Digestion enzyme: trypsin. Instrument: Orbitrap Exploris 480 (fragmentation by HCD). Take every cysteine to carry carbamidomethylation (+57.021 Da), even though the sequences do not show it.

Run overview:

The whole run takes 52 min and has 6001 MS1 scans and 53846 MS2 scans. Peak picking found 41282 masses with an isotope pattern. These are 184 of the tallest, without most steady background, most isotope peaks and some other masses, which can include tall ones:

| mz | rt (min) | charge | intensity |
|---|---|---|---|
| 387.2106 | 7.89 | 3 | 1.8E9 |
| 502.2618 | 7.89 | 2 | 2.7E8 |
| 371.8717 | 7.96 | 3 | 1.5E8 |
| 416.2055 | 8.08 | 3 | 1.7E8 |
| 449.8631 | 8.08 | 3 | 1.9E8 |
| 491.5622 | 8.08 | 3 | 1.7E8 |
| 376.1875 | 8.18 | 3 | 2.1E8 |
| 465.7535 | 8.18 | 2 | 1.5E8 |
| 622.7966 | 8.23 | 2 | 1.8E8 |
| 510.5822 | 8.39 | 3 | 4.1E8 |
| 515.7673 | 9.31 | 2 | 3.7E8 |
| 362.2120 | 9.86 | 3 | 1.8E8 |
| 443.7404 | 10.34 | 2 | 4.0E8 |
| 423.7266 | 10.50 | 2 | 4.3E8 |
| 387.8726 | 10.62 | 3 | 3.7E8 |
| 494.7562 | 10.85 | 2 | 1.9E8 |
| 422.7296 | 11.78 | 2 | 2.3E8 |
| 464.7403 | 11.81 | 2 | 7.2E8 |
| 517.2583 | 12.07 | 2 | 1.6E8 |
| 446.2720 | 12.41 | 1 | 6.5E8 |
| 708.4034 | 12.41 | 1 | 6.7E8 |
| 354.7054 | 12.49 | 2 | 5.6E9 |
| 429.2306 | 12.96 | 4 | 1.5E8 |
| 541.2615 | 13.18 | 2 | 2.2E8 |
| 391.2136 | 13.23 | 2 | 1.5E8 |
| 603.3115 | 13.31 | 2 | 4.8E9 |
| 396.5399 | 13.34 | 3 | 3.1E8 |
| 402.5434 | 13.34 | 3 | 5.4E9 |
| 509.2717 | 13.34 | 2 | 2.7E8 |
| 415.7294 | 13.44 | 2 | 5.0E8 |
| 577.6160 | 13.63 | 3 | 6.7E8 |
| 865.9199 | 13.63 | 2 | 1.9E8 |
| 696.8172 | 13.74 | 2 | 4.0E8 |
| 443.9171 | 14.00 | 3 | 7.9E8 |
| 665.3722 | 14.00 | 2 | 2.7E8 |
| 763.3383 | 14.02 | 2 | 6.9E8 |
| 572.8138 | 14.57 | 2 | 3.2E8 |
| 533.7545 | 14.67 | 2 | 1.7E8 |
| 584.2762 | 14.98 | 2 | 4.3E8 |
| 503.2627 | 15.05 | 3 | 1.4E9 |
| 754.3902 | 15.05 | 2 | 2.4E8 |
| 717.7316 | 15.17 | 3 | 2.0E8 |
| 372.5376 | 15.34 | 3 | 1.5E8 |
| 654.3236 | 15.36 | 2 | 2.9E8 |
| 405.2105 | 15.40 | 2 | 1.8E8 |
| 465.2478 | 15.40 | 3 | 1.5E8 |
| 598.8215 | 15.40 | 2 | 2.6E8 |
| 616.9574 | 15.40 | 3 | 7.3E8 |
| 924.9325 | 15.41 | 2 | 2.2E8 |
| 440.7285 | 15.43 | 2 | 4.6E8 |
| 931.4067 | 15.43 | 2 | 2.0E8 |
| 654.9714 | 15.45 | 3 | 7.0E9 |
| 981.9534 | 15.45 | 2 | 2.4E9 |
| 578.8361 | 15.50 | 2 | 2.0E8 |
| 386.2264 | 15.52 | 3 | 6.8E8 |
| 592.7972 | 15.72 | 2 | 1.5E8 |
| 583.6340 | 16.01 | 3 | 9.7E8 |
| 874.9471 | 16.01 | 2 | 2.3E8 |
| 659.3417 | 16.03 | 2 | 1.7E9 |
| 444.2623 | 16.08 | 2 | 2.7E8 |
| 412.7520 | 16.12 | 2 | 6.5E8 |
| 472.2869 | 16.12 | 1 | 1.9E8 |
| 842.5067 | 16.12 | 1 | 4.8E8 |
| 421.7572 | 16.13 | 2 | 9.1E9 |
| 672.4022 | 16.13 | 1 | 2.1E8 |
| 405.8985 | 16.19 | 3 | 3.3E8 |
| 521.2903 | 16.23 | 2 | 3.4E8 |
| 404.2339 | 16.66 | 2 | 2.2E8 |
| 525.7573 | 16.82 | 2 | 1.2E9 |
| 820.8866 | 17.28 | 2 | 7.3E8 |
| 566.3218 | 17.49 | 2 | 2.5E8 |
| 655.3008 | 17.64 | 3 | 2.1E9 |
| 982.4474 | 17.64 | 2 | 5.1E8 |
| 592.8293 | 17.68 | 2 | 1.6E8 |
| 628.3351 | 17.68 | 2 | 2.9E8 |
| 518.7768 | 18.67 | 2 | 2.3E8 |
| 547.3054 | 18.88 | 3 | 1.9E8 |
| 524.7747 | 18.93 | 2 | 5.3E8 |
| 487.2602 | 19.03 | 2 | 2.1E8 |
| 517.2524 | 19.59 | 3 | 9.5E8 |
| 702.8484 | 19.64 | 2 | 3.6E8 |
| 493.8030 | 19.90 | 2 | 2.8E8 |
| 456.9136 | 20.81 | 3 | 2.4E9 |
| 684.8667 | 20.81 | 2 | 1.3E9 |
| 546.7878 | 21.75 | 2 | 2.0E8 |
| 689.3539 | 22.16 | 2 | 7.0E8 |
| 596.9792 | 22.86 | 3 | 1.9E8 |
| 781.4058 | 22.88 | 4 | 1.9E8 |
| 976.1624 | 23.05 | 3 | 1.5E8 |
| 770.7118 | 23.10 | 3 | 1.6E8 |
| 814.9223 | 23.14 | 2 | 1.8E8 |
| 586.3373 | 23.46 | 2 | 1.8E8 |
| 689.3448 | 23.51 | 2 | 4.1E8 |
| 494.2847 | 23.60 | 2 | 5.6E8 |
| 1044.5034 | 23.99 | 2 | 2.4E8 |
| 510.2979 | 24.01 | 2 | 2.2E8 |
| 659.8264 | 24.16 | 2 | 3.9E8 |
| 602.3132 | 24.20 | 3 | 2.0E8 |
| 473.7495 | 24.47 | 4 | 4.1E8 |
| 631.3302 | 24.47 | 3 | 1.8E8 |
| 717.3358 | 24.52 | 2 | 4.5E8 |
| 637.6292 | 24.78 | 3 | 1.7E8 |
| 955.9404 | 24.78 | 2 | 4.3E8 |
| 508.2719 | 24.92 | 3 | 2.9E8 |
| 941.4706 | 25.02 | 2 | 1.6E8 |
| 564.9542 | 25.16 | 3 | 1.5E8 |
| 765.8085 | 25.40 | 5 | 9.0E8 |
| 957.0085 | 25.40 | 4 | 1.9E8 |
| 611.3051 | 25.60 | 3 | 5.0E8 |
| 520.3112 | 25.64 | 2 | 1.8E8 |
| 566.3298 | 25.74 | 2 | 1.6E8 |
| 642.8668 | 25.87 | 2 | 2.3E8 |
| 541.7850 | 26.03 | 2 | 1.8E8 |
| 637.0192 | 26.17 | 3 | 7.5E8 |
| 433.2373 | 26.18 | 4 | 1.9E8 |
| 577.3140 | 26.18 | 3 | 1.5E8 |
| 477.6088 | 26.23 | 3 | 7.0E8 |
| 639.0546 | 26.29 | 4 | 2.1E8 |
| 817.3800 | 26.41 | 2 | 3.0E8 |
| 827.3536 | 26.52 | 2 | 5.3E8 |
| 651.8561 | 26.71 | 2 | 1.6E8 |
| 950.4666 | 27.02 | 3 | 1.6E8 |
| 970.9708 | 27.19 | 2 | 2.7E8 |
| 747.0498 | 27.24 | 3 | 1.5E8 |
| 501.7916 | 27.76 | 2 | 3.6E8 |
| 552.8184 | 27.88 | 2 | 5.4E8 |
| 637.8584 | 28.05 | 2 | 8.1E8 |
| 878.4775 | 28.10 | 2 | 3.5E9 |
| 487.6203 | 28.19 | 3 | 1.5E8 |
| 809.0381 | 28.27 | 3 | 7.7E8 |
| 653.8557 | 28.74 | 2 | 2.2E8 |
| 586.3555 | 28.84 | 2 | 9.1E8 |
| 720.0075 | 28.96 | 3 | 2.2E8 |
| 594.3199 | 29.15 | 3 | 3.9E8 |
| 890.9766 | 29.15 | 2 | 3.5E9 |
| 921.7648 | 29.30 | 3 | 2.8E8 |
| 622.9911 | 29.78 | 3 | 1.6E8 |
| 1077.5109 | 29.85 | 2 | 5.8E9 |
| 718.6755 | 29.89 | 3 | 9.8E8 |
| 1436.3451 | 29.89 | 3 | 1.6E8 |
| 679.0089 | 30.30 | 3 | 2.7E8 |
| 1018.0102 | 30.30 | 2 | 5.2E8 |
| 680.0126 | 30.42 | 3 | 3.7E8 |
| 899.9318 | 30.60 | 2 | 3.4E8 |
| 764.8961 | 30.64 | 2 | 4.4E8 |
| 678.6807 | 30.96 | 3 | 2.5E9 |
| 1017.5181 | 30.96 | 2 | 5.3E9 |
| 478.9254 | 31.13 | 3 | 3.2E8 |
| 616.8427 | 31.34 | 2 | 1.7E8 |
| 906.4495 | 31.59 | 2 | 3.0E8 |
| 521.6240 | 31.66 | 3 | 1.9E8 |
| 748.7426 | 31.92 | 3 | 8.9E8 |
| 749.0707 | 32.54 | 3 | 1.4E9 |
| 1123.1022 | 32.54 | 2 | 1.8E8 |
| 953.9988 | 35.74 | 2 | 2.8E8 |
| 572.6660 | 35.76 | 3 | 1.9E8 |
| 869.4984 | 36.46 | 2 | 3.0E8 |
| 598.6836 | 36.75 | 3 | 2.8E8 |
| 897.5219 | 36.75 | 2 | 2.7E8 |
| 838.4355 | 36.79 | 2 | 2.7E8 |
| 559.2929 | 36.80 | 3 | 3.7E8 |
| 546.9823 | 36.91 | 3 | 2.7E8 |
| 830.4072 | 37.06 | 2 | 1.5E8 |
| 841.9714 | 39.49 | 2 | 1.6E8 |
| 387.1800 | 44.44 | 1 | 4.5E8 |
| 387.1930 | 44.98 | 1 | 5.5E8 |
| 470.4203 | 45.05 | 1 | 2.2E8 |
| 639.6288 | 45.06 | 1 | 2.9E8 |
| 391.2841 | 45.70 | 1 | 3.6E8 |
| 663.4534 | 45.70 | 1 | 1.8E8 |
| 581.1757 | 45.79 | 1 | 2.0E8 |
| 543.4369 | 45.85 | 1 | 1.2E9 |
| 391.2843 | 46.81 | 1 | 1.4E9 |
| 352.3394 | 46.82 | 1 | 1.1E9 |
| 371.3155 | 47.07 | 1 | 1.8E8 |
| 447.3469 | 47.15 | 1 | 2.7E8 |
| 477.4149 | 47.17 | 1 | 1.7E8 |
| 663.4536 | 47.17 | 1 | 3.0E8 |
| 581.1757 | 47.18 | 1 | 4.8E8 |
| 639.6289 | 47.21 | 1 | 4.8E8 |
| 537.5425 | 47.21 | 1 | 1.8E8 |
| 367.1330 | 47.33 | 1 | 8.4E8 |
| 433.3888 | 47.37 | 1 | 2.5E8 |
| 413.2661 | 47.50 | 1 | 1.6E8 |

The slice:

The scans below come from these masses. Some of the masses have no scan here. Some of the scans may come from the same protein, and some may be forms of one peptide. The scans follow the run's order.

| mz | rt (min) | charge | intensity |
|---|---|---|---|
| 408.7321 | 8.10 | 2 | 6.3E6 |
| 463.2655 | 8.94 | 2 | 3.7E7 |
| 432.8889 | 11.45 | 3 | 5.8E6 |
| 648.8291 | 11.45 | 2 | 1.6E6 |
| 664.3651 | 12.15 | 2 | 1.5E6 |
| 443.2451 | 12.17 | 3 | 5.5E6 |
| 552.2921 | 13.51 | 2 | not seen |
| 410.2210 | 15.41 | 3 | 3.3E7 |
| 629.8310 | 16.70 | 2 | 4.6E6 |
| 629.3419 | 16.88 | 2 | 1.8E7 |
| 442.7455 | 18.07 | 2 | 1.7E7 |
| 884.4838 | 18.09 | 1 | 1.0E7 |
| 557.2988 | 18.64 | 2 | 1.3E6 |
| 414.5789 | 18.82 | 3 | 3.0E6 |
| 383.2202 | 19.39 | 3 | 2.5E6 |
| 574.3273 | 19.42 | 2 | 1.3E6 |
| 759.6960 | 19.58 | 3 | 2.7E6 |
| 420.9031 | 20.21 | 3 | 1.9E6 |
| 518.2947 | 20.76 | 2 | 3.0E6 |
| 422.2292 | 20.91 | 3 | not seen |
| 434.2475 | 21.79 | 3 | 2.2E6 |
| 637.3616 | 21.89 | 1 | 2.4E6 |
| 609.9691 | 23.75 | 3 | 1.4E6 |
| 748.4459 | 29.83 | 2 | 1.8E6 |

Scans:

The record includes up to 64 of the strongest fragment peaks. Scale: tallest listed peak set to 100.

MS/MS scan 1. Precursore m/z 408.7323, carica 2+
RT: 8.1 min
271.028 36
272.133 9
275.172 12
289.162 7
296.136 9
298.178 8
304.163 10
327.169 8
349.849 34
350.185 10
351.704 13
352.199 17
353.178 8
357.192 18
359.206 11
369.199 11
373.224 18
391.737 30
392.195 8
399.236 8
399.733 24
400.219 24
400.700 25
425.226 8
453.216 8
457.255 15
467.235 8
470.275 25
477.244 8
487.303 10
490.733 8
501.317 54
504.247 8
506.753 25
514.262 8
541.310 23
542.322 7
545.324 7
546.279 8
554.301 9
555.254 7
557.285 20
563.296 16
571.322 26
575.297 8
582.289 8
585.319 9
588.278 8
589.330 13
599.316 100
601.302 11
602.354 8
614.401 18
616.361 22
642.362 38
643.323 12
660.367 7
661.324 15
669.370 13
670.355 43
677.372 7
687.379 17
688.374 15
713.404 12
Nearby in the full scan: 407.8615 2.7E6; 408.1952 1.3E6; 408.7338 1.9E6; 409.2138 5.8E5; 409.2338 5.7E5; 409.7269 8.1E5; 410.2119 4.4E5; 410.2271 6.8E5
Ranking:
1. RAELEAK, 0.80
Peak annotations: 327.169 = b6-NH3(2+), 357.192 = b3, 399.733 = p-H2O(2+), 400.219 = p-NH3(2+), 470.275 = b4, 571.322 = y5-H2O, 582.289 = b5-NH3, 589.330 = y5, 599.316 = b5, 642.362 = y6-H2O, 643.323 = y6-NH3, 660.367 = y6, 670.355 = b6

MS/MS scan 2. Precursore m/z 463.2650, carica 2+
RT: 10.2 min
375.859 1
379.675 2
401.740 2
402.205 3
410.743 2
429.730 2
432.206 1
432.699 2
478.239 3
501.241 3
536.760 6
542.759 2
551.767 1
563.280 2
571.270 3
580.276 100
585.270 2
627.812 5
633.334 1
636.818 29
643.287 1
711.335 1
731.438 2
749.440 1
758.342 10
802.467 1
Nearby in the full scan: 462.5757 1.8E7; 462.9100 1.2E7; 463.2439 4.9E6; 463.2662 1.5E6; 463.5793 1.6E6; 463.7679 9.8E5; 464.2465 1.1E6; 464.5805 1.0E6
Ranking:
1. GHAADKKAK, 0.45
Peak annotations: 580.276 = b6, 731.438 = y7

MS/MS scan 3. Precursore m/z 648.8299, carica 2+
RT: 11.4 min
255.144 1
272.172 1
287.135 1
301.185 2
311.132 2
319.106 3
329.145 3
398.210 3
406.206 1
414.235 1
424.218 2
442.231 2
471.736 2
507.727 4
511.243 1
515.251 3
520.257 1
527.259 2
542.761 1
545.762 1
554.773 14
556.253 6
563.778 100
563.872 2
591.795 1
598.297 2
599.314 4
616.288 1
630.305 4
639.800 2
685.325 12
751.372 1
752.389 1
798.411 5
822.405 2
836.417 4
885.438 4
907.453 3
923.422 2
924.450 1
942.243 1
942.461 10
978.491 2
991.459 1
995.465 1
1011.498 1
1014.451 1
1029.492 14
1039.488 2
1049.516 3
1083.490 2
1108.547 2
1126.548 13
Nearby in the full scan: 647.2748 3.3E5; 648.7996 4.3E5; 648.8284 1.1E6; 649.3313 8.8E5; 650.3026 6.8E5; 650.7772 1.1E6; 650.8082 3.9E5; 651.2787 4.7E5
Ranking:
1. GIPSGSISAEGHGK, 0.99
Peak annotations: 329.145 = PSGS internal, 398.210 = y4, 442.231 = PSGSI internal, 471.736 = y10(2+), 515.251 = y11(2+), 527.259 = y5, 554.773 = y12-H2O(2+), 563.778 = y12(2+), 598.297 = y6, 685.325 = y7, 752.389 = b9-H2O, 798.411 = y8, 885.438 = y9, 924.450 = y10-H2O, 942.461 = y10, 1011.498 = y11-H2O, 1029.492 = y11, 1108.547 = y12-H2O, 1126.548 = y12

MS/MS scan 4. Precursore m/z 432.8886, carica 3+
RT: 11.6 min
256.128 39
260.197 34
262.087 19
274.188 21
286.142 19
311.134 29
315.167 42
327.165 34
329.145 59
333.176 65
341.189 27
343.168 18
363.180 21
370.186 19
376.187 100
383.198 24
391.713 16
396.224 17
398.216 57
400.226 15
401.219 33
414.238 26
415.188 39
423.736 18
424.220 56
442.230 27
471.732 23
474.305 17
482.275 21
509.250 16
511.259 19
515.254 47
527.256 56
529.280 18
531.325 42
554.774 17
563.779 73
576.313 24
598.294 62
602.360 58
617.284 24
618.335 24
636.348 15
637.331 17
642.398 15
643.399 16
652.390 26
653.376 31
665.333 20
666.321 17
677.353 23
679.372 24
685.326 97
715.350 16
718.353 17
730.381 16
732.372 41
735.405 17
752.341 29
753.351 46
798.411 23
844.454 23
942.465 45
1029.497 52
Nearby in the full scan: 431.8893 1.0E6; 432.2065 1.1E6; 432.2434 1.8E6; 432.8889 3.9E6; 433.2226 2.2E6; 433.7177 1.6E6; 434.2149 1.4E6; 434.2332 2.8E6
Same neutral mass as scan 3, at another charge and at about the same time. Recurring here: that scan's y6, y7, y8, y10, y10(2+), y11, y11(2+) and y12(2+).
Ranking:
1. GIPSGSISAEGHGK, 0.99
Peak annotations: 329.145 = PSGS internal, 341.189 = y3, 343.168 = y7(2+), 376.187 = y12(3+), 398.216 = y4, 442.230 = PSGSI internal, 471.732 = y10(2+), 509.250 = y5-H2O, 515.254 = y11(2+), 527.256 = y5, 554.774 = y12-H2O(2+), 563.779 = y12(2+), 598.294 = y6, 685.326 = y7, 798.411 = y8, 942.465 = y10, 1029.497 = y11

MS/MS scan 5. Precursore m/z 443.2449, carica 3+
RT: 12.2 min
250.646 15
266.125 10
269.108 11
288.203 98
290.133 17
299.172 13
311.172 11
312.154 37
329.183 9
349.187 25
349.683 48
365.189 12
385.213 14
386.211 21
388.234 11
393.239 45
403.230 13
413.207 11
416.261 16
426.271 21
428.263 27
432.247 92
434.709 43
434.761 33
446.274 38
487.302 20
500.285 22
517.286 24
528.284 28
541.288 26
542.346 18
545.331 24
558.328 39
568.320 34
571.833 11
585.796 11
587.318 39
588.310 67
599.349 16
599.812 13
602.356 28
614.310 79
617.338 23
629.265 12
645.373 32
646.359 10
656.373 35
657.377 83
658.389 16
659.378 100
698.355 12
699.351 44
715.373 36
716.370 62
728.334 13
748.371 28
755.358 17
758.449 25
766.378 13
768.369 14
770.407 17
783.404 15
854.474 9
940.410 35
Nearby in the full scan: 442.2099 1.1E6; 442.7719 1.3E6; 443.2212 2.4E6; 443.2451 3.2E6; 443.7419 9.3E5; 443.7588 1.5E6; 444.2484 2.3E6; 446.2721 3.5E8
Ranking:
1. KTPVDQGGIGEVK, 0.99
Peak annotations: 385.213 = y8-H2O(2+), 426.271 = b4, 432.247 = y4, 541.288 = b5, 545.331 = y5, 602.356 = y6, 659.378 = y7, 766.378 = b8-NH3, 770.407 = y8-NH3, 783.404 = b8

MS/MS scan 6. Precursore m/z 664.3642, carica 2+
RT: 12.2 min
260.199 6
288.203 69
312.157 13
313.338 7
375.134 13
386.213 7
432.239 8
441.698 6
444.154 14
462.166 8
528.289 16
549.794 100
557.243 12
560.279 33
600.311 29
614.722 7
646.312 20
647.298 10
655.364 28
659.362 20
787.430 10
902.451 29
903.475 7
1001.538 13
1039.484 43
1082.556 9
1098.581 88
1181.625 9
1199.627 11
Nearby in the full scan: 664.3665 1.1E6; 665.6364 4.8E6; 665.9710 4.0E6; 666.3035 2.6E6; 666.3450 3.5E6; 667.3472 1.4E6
Ranking:
1. KTPVDQGGIGEVK, 0.99
Peak annotations: 312.157 = PVD internal, 432.239 = y4, 549.794 = y11(2+), 600.311 = y12(2+), 655.364 = p-H2O(2+), 659.362 = y7, 787.430 = y8, 902.451 = y9, 1001.538 = y10, 1082.556 = b11, 1098.581 = y11, 1181.625 = b12, 1199.627 = y12

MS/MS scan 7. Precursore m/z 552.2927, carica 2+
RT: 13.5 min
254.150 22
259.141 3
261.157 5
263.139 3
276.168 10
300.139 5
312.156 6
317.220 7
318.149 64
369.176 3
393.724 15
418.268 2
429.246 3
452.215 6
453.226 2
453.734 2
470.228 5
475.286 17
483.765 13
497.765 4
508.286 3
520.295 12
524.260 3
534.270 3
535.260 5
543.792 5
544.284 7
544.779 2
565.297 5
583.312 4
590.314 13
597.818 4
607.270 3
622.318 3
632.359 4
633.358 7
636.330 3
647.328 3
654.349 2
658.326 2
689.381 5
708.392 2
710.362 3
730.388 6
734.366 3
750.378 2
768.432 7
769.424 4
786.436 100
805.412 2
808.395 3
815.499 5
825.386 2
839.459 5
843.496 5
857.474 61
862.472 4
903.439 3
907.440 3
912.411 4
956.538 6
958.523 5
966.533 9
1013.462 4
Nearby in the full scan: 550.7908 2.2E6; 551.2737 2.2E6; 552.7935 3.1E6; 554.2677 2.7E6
Ranking:
1. M[+15.9949]VAPVDGTIGK, 0.99
Peak annotations: 254.150 = b3-CH4SO, 300.139 = b3-H2O, 312.156 = PVD internal, 317.220 = y3, 318.149 = b3, 369.176 = PVDG internal, 393.724 = y8(2+), 418.268 = y4, 429.246 = y9(2+), 470.228 = PVDGT internal, 475.286 = y5, 520.295 = p-CH4SO(2+), 565.297 = b6-CH4SO, 583.312 = PVDGTI internal, 590.314 = y6, 622.318 = b7-CH4SO, 689.381 = y7, 768.432 = y8-H2O, 769.424 = y8-NH3, 786.436 = y8, 839.459 = y9-H2O, 857.474 = y9, 956.538 = y10

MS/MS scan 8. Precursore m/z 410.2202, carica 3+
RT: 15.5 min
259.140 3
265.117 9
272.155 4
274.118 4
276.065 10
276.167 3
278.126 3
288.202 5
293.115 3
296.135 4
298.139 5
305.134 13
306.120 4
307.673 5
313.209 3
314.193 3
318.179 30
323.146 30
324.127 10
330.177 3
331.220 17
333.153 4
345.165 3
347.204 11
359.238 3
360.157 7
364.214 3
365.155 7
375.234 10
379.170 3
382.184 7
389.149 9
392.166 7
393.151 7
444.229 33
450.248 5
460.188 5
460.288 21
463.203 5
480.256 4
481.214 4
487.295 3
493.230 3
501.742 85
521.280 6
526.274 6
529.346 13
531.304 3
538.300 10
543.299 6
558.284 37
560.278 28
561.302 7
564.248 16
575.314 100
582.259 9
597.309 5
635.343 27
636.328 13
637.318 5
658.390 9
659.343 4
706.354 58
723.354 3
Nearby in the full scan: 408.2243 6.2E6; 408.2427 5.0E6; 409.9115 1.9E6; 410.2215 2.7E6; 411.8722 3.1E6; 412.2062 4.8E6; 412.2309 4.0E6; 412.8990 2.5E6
Ranking:
1. LIDCLAPDRR, 0.99
Peak annotations: 272.155 = y4(2+), 307.673 = y5(2+), 313.209 = y2-H2O, 314.193 = y2-NH3, 331.220 = y2, 364.214 = y6(2+), 389.149 = IDC internal, 444.229 = y7(2+), 460.188 = DCLA internal, 493.230 = y8-NH3(2+), 501.742 = y8(2+), 526.274 = y4-NH3, 543.299 = y4, 558.284 = y9(2+), 597.309 = b5-H2O

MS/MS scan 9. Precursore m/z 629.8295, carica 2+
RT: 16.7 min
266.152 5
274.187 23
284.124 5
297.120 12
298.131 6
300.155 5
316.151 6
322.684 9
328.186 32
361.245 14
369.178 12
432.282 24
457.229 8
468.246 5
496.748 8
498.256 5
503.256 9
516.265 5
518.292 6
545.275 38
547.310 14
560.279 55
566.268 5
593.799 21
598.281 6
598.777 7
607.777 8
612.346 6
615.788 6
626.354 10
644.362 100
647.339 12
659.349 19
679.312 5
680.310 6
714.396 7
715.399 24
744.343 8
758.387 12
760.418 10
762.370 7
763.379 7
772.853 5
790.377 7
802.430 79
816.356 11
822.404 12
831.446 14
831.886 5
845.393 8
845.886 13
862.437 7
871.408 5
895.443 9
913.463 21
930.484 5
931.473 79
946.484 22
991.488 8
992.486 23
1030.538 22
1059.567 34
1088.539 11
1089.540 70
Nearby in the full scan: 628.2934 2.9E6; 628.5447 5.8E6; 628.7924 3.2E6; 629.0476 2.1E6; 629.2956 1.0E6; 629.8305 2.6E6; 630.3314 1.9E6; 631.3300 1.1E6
Ranking:
1. DLVESAPN[+0.9840]ATLK, 0.99
Peak annotations: 284.124 = APN[+0.9840] internal, 316.151 = VES internal, 322.684 = y6(2+), 328.186 = b3, 361.245 = y3, 432.282 = y4, 457.229 = b4, 498.256 = PN[+0.9840]ATL internal, 547.310 = y5, 626.354 = y6-H2O, 644.362 = y6, 715.399 = y7, 802.430 = y8, 913.463 = y9-H2O, 931.473 = y9, 1030.538 = y10

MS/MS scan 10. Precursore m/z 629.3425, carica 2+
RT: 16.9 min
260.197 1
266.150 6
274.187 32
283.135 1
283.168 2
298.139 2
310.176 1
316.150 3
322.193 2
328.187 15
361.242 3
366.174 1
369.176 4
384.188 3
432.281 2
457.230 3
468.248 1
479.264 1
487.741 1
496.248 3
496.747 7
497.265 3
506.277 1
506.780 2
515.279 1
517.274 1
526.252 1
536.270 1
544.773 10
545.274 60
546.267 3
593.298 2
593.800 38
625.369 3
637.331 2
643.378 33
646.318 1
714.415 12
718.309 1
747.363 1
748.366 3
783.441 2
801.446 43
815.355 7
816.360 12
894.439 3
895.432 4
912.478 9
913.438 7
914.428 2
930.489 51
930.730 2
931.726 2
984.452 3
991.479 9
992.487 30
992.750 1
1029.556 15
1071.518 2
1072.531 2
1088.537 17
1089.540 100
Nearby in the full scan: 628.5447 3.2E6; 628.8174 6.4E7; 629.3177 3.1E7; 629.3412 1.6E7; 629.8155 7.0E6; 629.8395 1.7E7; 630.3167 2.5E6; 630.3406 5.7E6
Compared with scan 9, this peptide measures about 0.97 Da lighter. Recurring here: scan 9's b3, b4, y3 and y4. Shifted by that mass, divided by the ion's charge: scan 9's y6 to 643.378, y6(2+) to 322.193, y7 to 714.415, y8 to 801.446, y9 to 930.489.
Ranking:
1. DLVESAPNATLK, 0.90
Peak annotations: 260.197 = y2, 298.139 = VES-H2O internal, 310.176 = b3-H2O, 316.150 = VES internal, 322.193 = y6(2+), 328.187 = b3, 361.242 = y3, 384.188 = PNAT internal, 432.281 = y4, 457.230 = b4, 506.277 = y10-H2O(2+), 515.279 = y10(2+), 526.252 = b5-H2O, 625.369 = y6-H2O, 643.378 = y6, 714.415 = y7, 783.441 = y8-H2O, 801.446 = y8, 912.478 = y9-H2O, 930.489 = y9, 1029.556 = y10
Further peaks fit a co-eluting peptide: APPPFTEQDVR, 2+, precursor 628.82. Ions: 266.150 = b3, 274.187 = y2, 517.274 = y4, 646.318 = y5, 747.363 = y6, 991.479 = y8, 1088.537 = y9

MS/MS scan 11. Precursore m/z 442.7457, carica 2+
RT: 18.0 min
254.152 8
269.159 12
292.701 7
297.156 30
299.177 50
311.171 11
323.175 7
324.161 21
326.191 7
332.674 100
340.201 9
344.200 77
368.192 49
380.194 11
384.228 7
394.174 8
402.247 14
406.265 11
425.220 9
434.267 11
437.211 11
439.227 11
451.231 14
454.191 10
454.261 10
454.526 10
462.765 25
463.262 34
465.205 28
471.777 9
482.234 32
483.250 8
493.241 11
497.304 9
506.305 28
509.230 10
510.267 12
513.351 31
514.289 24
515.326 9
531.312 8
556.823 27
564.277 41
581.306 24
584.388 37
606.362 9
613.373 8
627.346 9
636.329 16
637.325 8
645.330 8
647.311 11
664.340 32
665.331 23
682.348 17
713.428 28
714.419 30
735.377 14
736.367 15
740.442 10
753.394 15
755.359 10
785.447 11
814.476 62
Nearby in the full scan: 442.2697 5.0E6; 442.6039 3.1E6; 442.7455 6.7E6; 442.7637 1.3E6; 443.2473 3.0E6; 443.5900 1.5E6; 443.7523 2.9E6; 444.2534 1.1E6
Ranking:
1. GPAAANVTAL, 0.98
Peak annotations: 269.159 = a4, 297.156 = b4, 311.171 = PAAA internal, 368.192 = b5, 465.205 = b6-NH3, 482.234 = b6, 564.277 = b7-NH3, 581.306 = b7, 664.340 = b8-H2O, 665.331 = b8-NH3, 682.348 = b8, 735.377 = b9-H2O, 736.367 = b9-NH3, 753.394 = b9

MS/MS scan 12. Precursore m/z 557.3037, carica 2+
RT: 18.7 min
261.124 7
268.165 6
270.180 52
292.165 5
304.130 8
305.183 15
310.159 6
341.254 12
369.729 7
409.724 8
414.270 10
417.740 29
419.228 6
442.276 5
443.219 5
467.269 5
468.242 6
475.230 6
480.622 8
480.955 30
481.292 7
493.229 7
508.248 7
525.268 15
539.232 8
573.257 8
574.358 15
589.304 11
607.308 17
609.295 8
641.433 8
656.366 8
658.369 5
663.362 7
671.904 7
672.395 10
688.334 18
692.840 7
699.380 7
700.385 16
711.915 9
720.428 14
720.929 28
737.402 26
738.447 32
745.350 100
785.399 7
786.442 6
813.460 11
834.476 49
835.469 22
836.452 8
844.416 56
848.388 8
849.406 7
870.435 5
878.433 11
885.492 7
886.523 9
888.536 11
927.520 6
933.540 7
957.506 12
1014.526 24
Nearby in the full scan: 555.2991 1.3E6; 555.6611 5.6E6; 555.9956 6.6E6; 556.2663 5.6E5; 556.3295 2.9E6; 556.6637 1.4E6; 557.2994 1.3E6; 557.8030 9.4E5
Ranking:
1. VGLVGYGYASK, 0.90
Peak annotations: 270.180 = b3, 305.183 = y3, 468.242 = y4, 508.248 = y5-NH3, 525.268 = y5, 688.334 = y6, 745.350 = y7, 844.416 = y8, 957.506 = y9, 1014.526 = y10

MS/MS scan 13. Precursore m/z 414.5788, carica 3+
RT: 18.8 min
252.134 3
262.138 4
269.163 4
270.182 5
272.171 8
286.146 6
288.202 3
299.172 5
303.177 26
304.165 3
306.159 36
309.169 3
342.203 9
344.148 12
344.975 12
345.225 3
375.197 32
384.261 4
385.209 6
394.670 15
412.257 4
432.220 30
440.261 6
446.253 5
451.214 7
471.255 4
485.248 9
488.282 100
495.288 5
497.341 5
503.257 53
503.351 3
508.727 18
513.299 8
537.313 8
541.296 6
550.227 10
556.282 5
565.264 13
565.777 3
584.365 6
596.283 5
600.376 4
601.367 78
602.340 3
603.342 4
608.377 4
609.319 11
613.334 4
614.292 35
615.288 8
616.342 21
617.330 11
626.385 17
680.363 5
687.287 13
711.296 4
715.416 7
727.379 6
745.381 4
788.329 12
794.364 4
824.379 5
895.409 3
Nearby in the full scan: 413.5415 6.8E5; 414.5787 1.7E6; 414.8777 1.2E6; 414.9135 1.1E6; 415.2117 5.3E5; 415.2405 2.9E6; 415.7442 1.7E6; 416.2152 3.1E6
Ranking:
1. IKAALELAEQR, 0.99
Peak annotations: 252.134 = y4(2+), 303.177 = y2, 384.261 = b4, 385.209 = AALE internal, 432.220 = y3, 485.248 = y4-H2O, 497.341 = b5, 503.257 = y4, 608.377 = b6-H2O, 616.342 = y5, 626.385 = b6, 727.379 = y6-H2O, 745.381 = y6

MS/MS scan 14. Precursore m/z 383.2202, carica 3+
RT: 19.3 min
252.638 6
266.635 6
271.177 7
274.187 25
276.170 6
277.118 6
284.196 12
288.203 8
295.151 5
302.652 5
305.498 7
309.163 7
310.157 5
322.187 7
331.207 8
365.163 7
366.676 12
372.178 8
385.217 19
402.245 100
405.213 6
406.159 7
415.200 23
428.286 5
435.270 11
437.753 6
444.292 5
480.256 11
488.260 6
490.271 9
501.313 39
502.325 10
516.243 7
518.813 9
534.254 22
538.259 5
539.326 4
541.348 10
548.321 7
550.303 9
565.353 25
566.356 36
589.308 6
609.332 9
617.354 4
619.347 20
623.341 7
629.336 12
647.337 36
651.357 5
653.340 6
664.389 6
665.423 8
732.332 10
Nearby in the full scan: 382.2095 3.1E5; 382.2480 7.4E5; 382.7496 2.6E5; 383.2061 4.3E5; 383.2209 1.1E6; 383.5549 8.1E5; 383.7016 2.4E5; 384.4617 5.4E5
Ranking:
1. KFEELVQVR, 0.99
Peak annotations: 274.187 = y2, 276.170 = b2, 277.118 = FE internal, 372.178 = EEL internal, 385.217 = y3-NH3, 402.245 = y3, 405.213 = b3, 406.159 = FEE internal, 501.313 = y4, 516.243 = b4-H2O, 534.254 = b4, 619.347 = a5, 647.337 = b5

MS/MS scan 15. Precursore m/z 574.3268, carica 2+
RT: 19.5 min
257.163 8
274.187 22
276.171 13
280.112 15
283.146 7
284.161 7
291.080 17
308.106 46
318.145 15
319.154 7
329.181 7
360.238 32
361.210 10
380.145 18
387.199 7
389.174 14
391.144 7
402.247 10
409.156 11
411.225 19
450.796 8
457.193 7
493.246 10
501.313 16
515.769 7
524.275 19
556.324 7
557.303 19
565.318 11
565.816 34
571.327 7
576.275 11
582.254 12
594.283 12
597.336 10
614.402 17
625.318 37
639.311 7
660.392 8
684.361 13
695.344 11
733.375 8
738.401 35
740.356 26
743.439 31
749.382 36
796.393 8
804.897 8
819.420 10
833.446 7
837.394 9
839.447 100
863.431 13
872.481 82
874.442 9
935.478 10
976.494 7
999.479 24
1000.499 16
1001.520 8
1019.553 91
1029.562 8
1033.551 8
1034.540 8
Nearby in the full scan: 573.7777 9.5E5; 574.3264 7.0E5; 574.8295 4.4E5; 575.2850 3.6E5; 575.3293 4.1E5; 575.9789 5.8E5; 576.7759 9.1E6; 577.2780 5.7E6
Same neutral mass as scan 14, at another charge and at about the same time. The peaks in common include that scan's b2, y2, y3 and y4.
Ranking:
1. KFEELVQVR, 0.99
Peak annotations: 257.163 = y2-NH3, 274.187 = y2, 276.171 = b2, 387.199 = b3-H2O, 402.247 = y3, 501.313 = y4, 565.318 = p-H2O(2+), 565.816 = p-NH3(2+), 614.402 = y5, 743.439 = y6, 872.481 = y7, 1019.553 = y8

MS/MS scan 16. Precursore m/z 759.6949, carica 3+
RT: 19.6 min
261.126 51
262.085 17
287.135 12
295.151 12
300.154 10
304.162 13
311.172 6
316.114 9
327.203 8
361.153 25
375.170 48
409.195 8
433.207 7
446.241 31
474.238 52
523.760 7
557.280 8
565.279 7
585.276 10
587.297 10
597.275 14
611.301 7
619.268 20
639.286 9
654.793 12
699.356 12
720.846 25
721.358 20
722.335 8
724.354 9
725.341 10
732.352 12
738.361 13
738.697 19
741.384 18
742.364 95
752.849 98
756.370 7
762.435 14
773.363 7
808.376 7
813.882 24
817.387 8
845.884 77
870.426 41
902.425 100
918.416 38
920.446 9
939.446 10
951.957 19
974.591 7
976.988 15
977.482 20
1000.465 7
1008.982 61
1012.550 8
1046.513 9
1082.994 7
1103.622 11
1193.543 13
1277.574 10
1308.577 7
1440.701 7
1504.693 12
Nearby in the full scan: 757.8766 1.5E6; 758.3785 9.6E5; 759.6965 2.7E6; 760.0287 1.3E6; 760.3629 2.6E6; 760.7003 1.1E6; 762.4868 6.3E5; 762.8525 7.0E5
Ranking:
1. IM[+15.9949]NVLGEPIDM[+15.9949]KGDIGEEER, 0.99
Peak annotations: 261.126 = b2, 262.085 = M[+15.9949]N internal, 287.135 = y2-NH3, 300.154 = LGE internal, 304.162 = y2, 311.172 = b3-CH4SO, 316.114 = GEE internal, 327.203 = NVL internal, 361.153 = M[+15.9949]NV internal, 375.170 = b3, 433.207 = y3, 446.241 = a4, 474.238 = b4, 619.268 = y5, 720.846 = y13-CH4SO(2+), 732.352 = y6, 738.361 = p-CH4SO(3+), 738.697 = p-CH4SO(3+) isotope, 752.849 = y13(2+), 773.363 = b14(2+), 808.376 = y14-H2O(2+), 813.882 = y15-CH4SO(2+), 845.884 = y15(2+), 870.426 = y16-CH4SO(2+), 902.425 = y16(2+), 951.957 = y17(2+), 1000.465 = y18-NH3(2+), 1008.982 = y18(2+), 1440.701 = y13-CH4SO, 1504.693 = y13

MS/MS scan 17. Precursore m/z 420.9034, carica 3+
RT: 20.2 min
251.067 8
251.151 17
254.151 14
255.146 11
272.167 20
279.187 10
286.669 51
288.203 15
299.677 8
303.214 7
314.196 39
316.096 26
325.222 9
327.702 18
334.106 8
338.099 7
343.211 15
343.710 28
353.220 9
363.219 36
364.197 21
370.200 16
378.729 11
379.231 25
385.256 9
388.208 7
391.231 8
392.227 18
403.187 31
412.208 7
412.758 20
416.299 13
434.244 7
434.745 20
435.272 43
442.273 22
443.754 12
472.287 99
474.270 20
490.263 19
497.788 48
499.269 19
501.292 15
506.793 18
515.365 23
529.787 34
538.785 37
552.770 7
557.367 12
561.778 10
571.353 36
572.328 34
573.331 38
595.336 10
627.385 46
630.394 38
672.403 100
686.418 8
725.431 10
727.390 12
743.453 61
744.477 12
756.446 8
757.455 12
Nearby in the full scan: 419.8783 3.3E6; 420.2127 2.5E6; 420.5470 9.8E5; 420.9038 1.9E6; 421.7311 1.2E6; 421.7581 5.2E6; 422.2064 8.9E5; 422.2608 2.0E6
Ranking:
1. ALEGM[+15.9949]LDVLRK, 0.90
Peak annotations: 303.214 = y2, 416.299 = y3, 442.273 = y8-CH4SO(2+), 474.270 = y8(2+), 515.365 = y4, 529.787 = y9-H2O(2+), 595.336 = y10(2+), 630.394 = y5

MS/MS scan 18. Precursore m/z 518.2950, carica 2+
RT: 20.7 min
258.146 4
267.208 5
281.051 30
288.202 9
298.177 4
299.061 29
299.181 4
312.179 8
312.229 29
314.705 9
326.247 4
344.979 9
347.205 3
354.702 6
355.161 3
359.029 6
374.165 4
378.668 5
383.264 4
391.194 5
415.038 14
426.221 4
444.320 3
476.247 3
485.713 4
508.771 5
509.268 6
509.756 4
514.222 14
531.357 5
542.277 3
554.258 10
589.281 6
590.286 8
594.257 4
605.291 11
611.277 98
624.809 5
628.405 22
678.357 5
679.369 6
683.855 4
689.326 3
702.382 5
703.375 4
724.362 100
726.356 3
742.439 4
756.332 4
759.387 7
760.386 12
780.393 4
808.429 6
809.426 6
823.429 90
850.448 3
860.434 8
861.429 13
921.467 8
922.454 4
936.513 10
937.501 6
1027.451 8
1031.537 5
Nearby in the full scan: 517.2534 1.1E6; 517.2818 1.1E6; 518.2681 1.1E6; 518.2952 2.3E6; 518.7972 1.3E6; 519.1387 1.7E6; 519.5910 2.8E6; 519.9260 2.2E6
Ranking:
1. VLVLGYTDR, 0.99
Peak annotations: 312.229 = b3, 326.247 = LVL internal, 374.165 = y3-NH3, 383.264 = LVLG internal, 391.194 = y3, 554.258 = y4, 594.257 = y5-NH3, 611.277 = y5, 724.362 = y6, 823.429 = y7, 936.513 = y8

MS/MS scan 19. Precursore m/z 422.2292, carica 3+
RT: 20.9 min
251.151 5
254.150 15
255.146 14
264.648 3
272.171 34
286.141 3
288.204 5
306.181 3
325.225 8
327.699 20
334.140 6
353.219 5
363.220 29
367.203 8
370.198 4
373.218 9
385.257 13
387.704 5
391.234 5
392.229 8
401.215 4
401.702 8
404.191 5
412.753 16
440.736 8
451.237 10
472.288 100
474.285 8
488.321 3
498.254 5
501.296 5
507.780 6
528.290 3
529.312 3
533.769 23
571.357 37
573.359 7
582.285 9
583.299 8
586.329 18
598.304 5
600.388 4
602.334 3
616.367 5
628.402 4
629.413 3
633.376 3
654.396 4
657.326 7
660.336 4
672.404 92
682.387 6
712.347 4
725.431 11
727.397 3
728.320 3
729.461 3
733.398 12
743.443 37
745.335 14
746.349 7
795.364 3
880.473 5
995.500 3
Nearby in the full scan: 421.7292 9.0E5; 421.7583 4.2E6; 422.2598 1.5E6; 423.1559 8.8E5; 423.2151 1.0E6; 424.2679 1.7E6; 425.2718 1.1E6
Ranking:
1. VVADFFGKEPR, 0.99
Peak annotations: 255.146 = y2-NH3, 272.171 = y2, 367.203 = y6(2+), 401.215 = y3, 440.736 = y7(2+), 498.254 = y8(2+), 529.312 = y4, 533.769 = y9(2+), 583.299 = y10(2+), 586.329 = y5, 733.398 = y6, 880.473 = y7, 995.500 = y8
Further peaks fit a co-eluting peptide: VATVSLPR, 2+, precursor 421.76. Ions: 385.257 = y3, 472.288 = y4, 571.357 = y5, 672.404 = y6, 743.443 = y7

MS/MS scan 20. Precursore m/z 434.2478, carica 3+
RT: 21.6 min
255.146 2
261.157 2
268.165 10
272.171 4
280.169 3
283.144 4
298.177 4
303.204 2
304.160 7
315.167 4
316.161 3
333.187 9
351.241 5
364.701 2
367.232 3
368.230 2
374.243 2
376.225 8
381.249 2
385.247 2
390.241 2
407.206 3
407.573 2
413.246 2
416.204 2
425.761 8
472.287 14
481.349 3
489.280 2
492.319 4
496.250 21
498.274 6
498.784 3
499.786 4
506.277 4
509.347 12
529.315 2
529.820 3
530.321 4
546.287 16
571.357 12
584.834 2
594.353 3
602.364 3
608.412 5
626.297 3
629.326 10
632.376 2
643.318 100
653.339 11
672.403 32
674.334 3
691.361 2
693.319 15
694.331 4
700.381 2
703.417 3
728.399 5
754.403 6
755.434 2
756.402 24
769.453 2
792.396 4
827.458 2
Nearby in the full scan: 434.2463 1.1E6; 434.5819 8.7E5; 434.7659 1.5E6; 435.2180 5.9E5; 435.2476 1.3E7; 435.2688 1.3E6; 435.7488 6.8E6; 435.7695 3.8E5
Ranking:
1. KLPAVVM[+15.9949]LEER, 0.90
Peak annotations: 304.160 = y2, 425.761 = b8-H2O(2+), 481.349 = a5, 492.319 = b5-NH3, 509.347 = b5, 546.287 = y4, 608.412 = b6, 629.326 = y5-CH4SO, 693.319 = y5, 755.434 = b7, 792.396 = y6, 827.458 = y7-CH4SO
Further peaks fit a co-eluting peptide: ILFYTGR, 2+, precursor 435.25. Ions: 333.187 = y3, 374.243 = b3, 496.250 = y4, 643.318 = y5, 756.402 = y6

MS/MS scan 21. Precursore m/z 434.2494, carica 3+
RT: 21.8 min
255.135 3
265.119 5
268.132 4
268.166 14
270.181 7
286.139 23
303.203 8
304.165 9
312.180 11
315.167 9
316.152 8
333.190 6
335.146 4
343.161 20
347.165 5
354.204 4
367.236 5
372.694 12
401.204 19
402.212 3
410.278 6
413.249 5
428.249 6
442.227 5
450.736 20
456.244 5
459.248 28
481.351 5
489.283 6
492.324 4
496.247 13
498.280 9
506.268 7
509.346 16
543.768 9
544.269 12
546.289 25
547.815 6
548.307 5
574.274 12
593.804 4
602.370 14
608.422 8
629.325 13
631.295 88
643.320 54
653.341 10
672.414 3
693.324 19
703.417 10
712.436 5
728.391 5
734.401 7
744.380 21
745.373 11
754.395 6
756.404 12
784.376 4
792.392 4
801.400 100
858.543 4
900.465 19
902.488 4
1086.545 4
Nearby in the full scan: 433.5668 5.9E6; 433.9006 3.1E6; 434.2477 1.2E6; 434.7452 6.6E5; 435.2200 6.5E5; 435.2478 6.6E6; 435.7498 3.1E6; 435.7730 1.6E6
The same precursor as scan 20 and at about the same time. The peaks in common include scan 20's b5, b6, y2, y4, y5 and y6.
Ranking:
1. KLPAVVM[+15.9949]LEER, 0.90
Peak annotations: 304.165 = y2, 315.167 = y5-CH4SO(2+), 347.165 = y5(2+), 410.278 = b4, 428.249 = p-H2O(3+), 481.351 = a5, 492.324 = b5-NH3, 509.346 = b5, 546.289 = y4, 608.422 = b6, 629.325 = y5-CH4SO, 693.324 = y5, 728.391 = y6-CH4SO, 792.392 = y6
Further peaks fit a co-eluting peptide: LVGEVGLGDFHR, 3+, precursor 433.57. Ions: 270.181 = b3, 312.180 = y2, 459.248 = y3, 574.274 = y4, 631.295 = y5, 744.380 = y6, 801.400 = y7, 900.465 = y8

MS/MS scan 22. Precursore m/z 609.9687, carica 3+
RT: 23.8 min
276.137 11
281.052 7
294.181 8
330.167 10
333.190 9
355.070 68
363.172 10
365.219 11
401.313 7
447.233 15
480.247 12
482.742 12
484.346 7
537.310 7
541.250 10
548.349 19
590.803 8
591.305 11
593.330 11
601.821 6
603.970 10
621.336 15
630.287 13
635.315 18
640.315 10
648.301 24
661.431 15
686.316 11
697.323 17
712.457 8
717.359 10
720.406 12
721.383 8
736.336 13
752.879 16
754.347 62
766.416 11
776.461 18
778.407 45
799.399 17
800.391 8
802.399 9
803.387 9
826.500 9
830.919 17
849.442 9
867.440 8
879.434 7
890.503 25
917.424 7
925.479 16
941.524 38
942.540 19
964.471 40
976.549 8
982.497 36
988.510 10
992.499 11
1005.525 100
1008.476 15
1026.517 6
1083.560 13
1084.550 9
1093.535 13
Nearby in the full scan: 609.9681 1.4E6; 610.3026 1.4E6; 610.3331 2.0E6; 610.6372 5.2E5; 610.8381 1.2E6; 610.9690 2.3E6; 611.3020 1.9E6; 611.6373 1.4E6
Ranking:
1. M[+15.9949]KSPTSPTGFGQLDAFK, 0.99
Peak annotations: 276.137 = b2, 294.181 = y2, 363.172 = b3, 365.219 = y3, 480.247 = y4, 482.742 = y9-H2O(2+), 590.803 = y11(2+), 591.305 = y11(2+) isotope, 593.330 = y5, 603.970 = p-H2O(3+), 630.287 = b6-H2O, 648.301 = b6, 721.383 = y6, 778.407 = y7, 925.479 = y8, 982.497 = y9, 1083.560 = y10

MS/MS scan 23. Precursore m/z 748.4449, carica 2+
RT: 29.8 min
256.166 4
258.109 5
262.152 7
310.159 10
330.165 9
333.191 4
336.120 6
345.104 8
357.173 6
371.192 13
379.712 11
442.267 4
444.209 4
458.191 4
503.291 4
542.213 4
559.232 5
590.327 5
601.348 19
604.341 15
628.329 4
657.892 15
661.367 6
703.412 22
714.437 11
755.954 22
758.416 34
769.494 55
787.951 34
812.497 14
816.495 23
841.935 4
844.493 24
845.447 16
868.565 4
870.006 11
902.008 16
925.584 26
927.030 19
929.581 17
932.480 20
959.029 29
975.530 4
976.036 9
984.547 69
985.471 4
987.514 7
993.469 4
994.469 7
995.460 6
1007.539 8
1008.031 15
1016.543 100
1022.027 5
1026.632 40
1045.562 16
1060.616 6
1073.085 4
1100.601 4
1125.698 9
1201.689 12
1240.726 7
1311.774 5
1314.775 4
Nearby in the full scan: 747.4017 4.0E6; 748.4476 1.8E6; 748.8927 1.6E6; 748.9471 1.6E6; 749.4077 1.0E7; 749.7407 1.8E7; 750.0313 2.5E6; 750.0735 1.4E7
Ranking:
1. LAADVSGVPTLLIAR, 0.90
Peak annotations: 256.166 = b3, 371.192 = b4, 1026.632 = y10, 1125.698 = y11, 1240.726 = y12, 1311.774 = y13

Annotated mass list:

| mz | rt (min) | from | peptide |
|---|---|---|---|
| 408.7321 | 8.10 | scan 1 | RAELEAK (uncertain) |
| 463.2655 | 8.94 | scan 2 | GHAADKKAK (only a guess) |
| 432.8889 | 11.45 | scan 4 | GIPSGSISAEGHGK |
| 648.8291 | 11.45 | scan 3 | GIPSGSISAEGHGK |
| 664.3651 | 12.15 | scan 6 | KTPVDQGGIGEVK |
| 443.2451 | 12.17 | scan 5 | KTPVDQGGIGEVK |
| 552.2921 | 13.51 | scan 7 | M[+15.9949]VAPVDGTIGK |
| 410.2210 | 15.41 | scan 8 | LIDCLAPDRR |
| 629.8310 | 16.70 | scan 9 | DLVESAPN[+0.9840]ATLK |
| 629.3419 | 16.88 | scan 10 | DLVESAPNATLK |
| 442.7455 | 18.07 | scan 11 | GPAAANVTAL |
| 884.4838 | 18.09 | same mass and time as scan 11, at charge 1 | GPAAANVTAL |
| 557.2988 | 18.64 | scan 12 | VGLVGYGYASK |
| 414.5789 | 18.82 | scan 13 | IKAALELAEQR |
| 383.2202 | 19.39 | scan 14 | KFEELVQVR |
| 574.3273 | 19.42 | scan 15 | KFEELVQVR |
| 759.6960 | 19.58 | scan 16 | IM[+15.9949]NVLGEPIDM[+15.9949]KGDIGEEER |
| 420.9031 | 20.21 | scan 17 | ALEGM[+15.9949]LDVLRK |
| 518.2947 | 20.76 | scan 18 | VLVLGYTDR |
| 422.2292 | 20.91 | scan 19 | VVADFFGKEPR |
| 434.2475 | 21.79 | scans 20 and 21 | KLPAVVM[+15.9949]LEER |
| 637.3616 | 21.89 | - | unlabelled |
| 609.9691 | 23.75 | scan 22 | M[+15.9949]KSPTSPTGFGQLDAFK |
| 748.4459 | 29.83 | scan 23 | LAADVSGVPTLLIAR |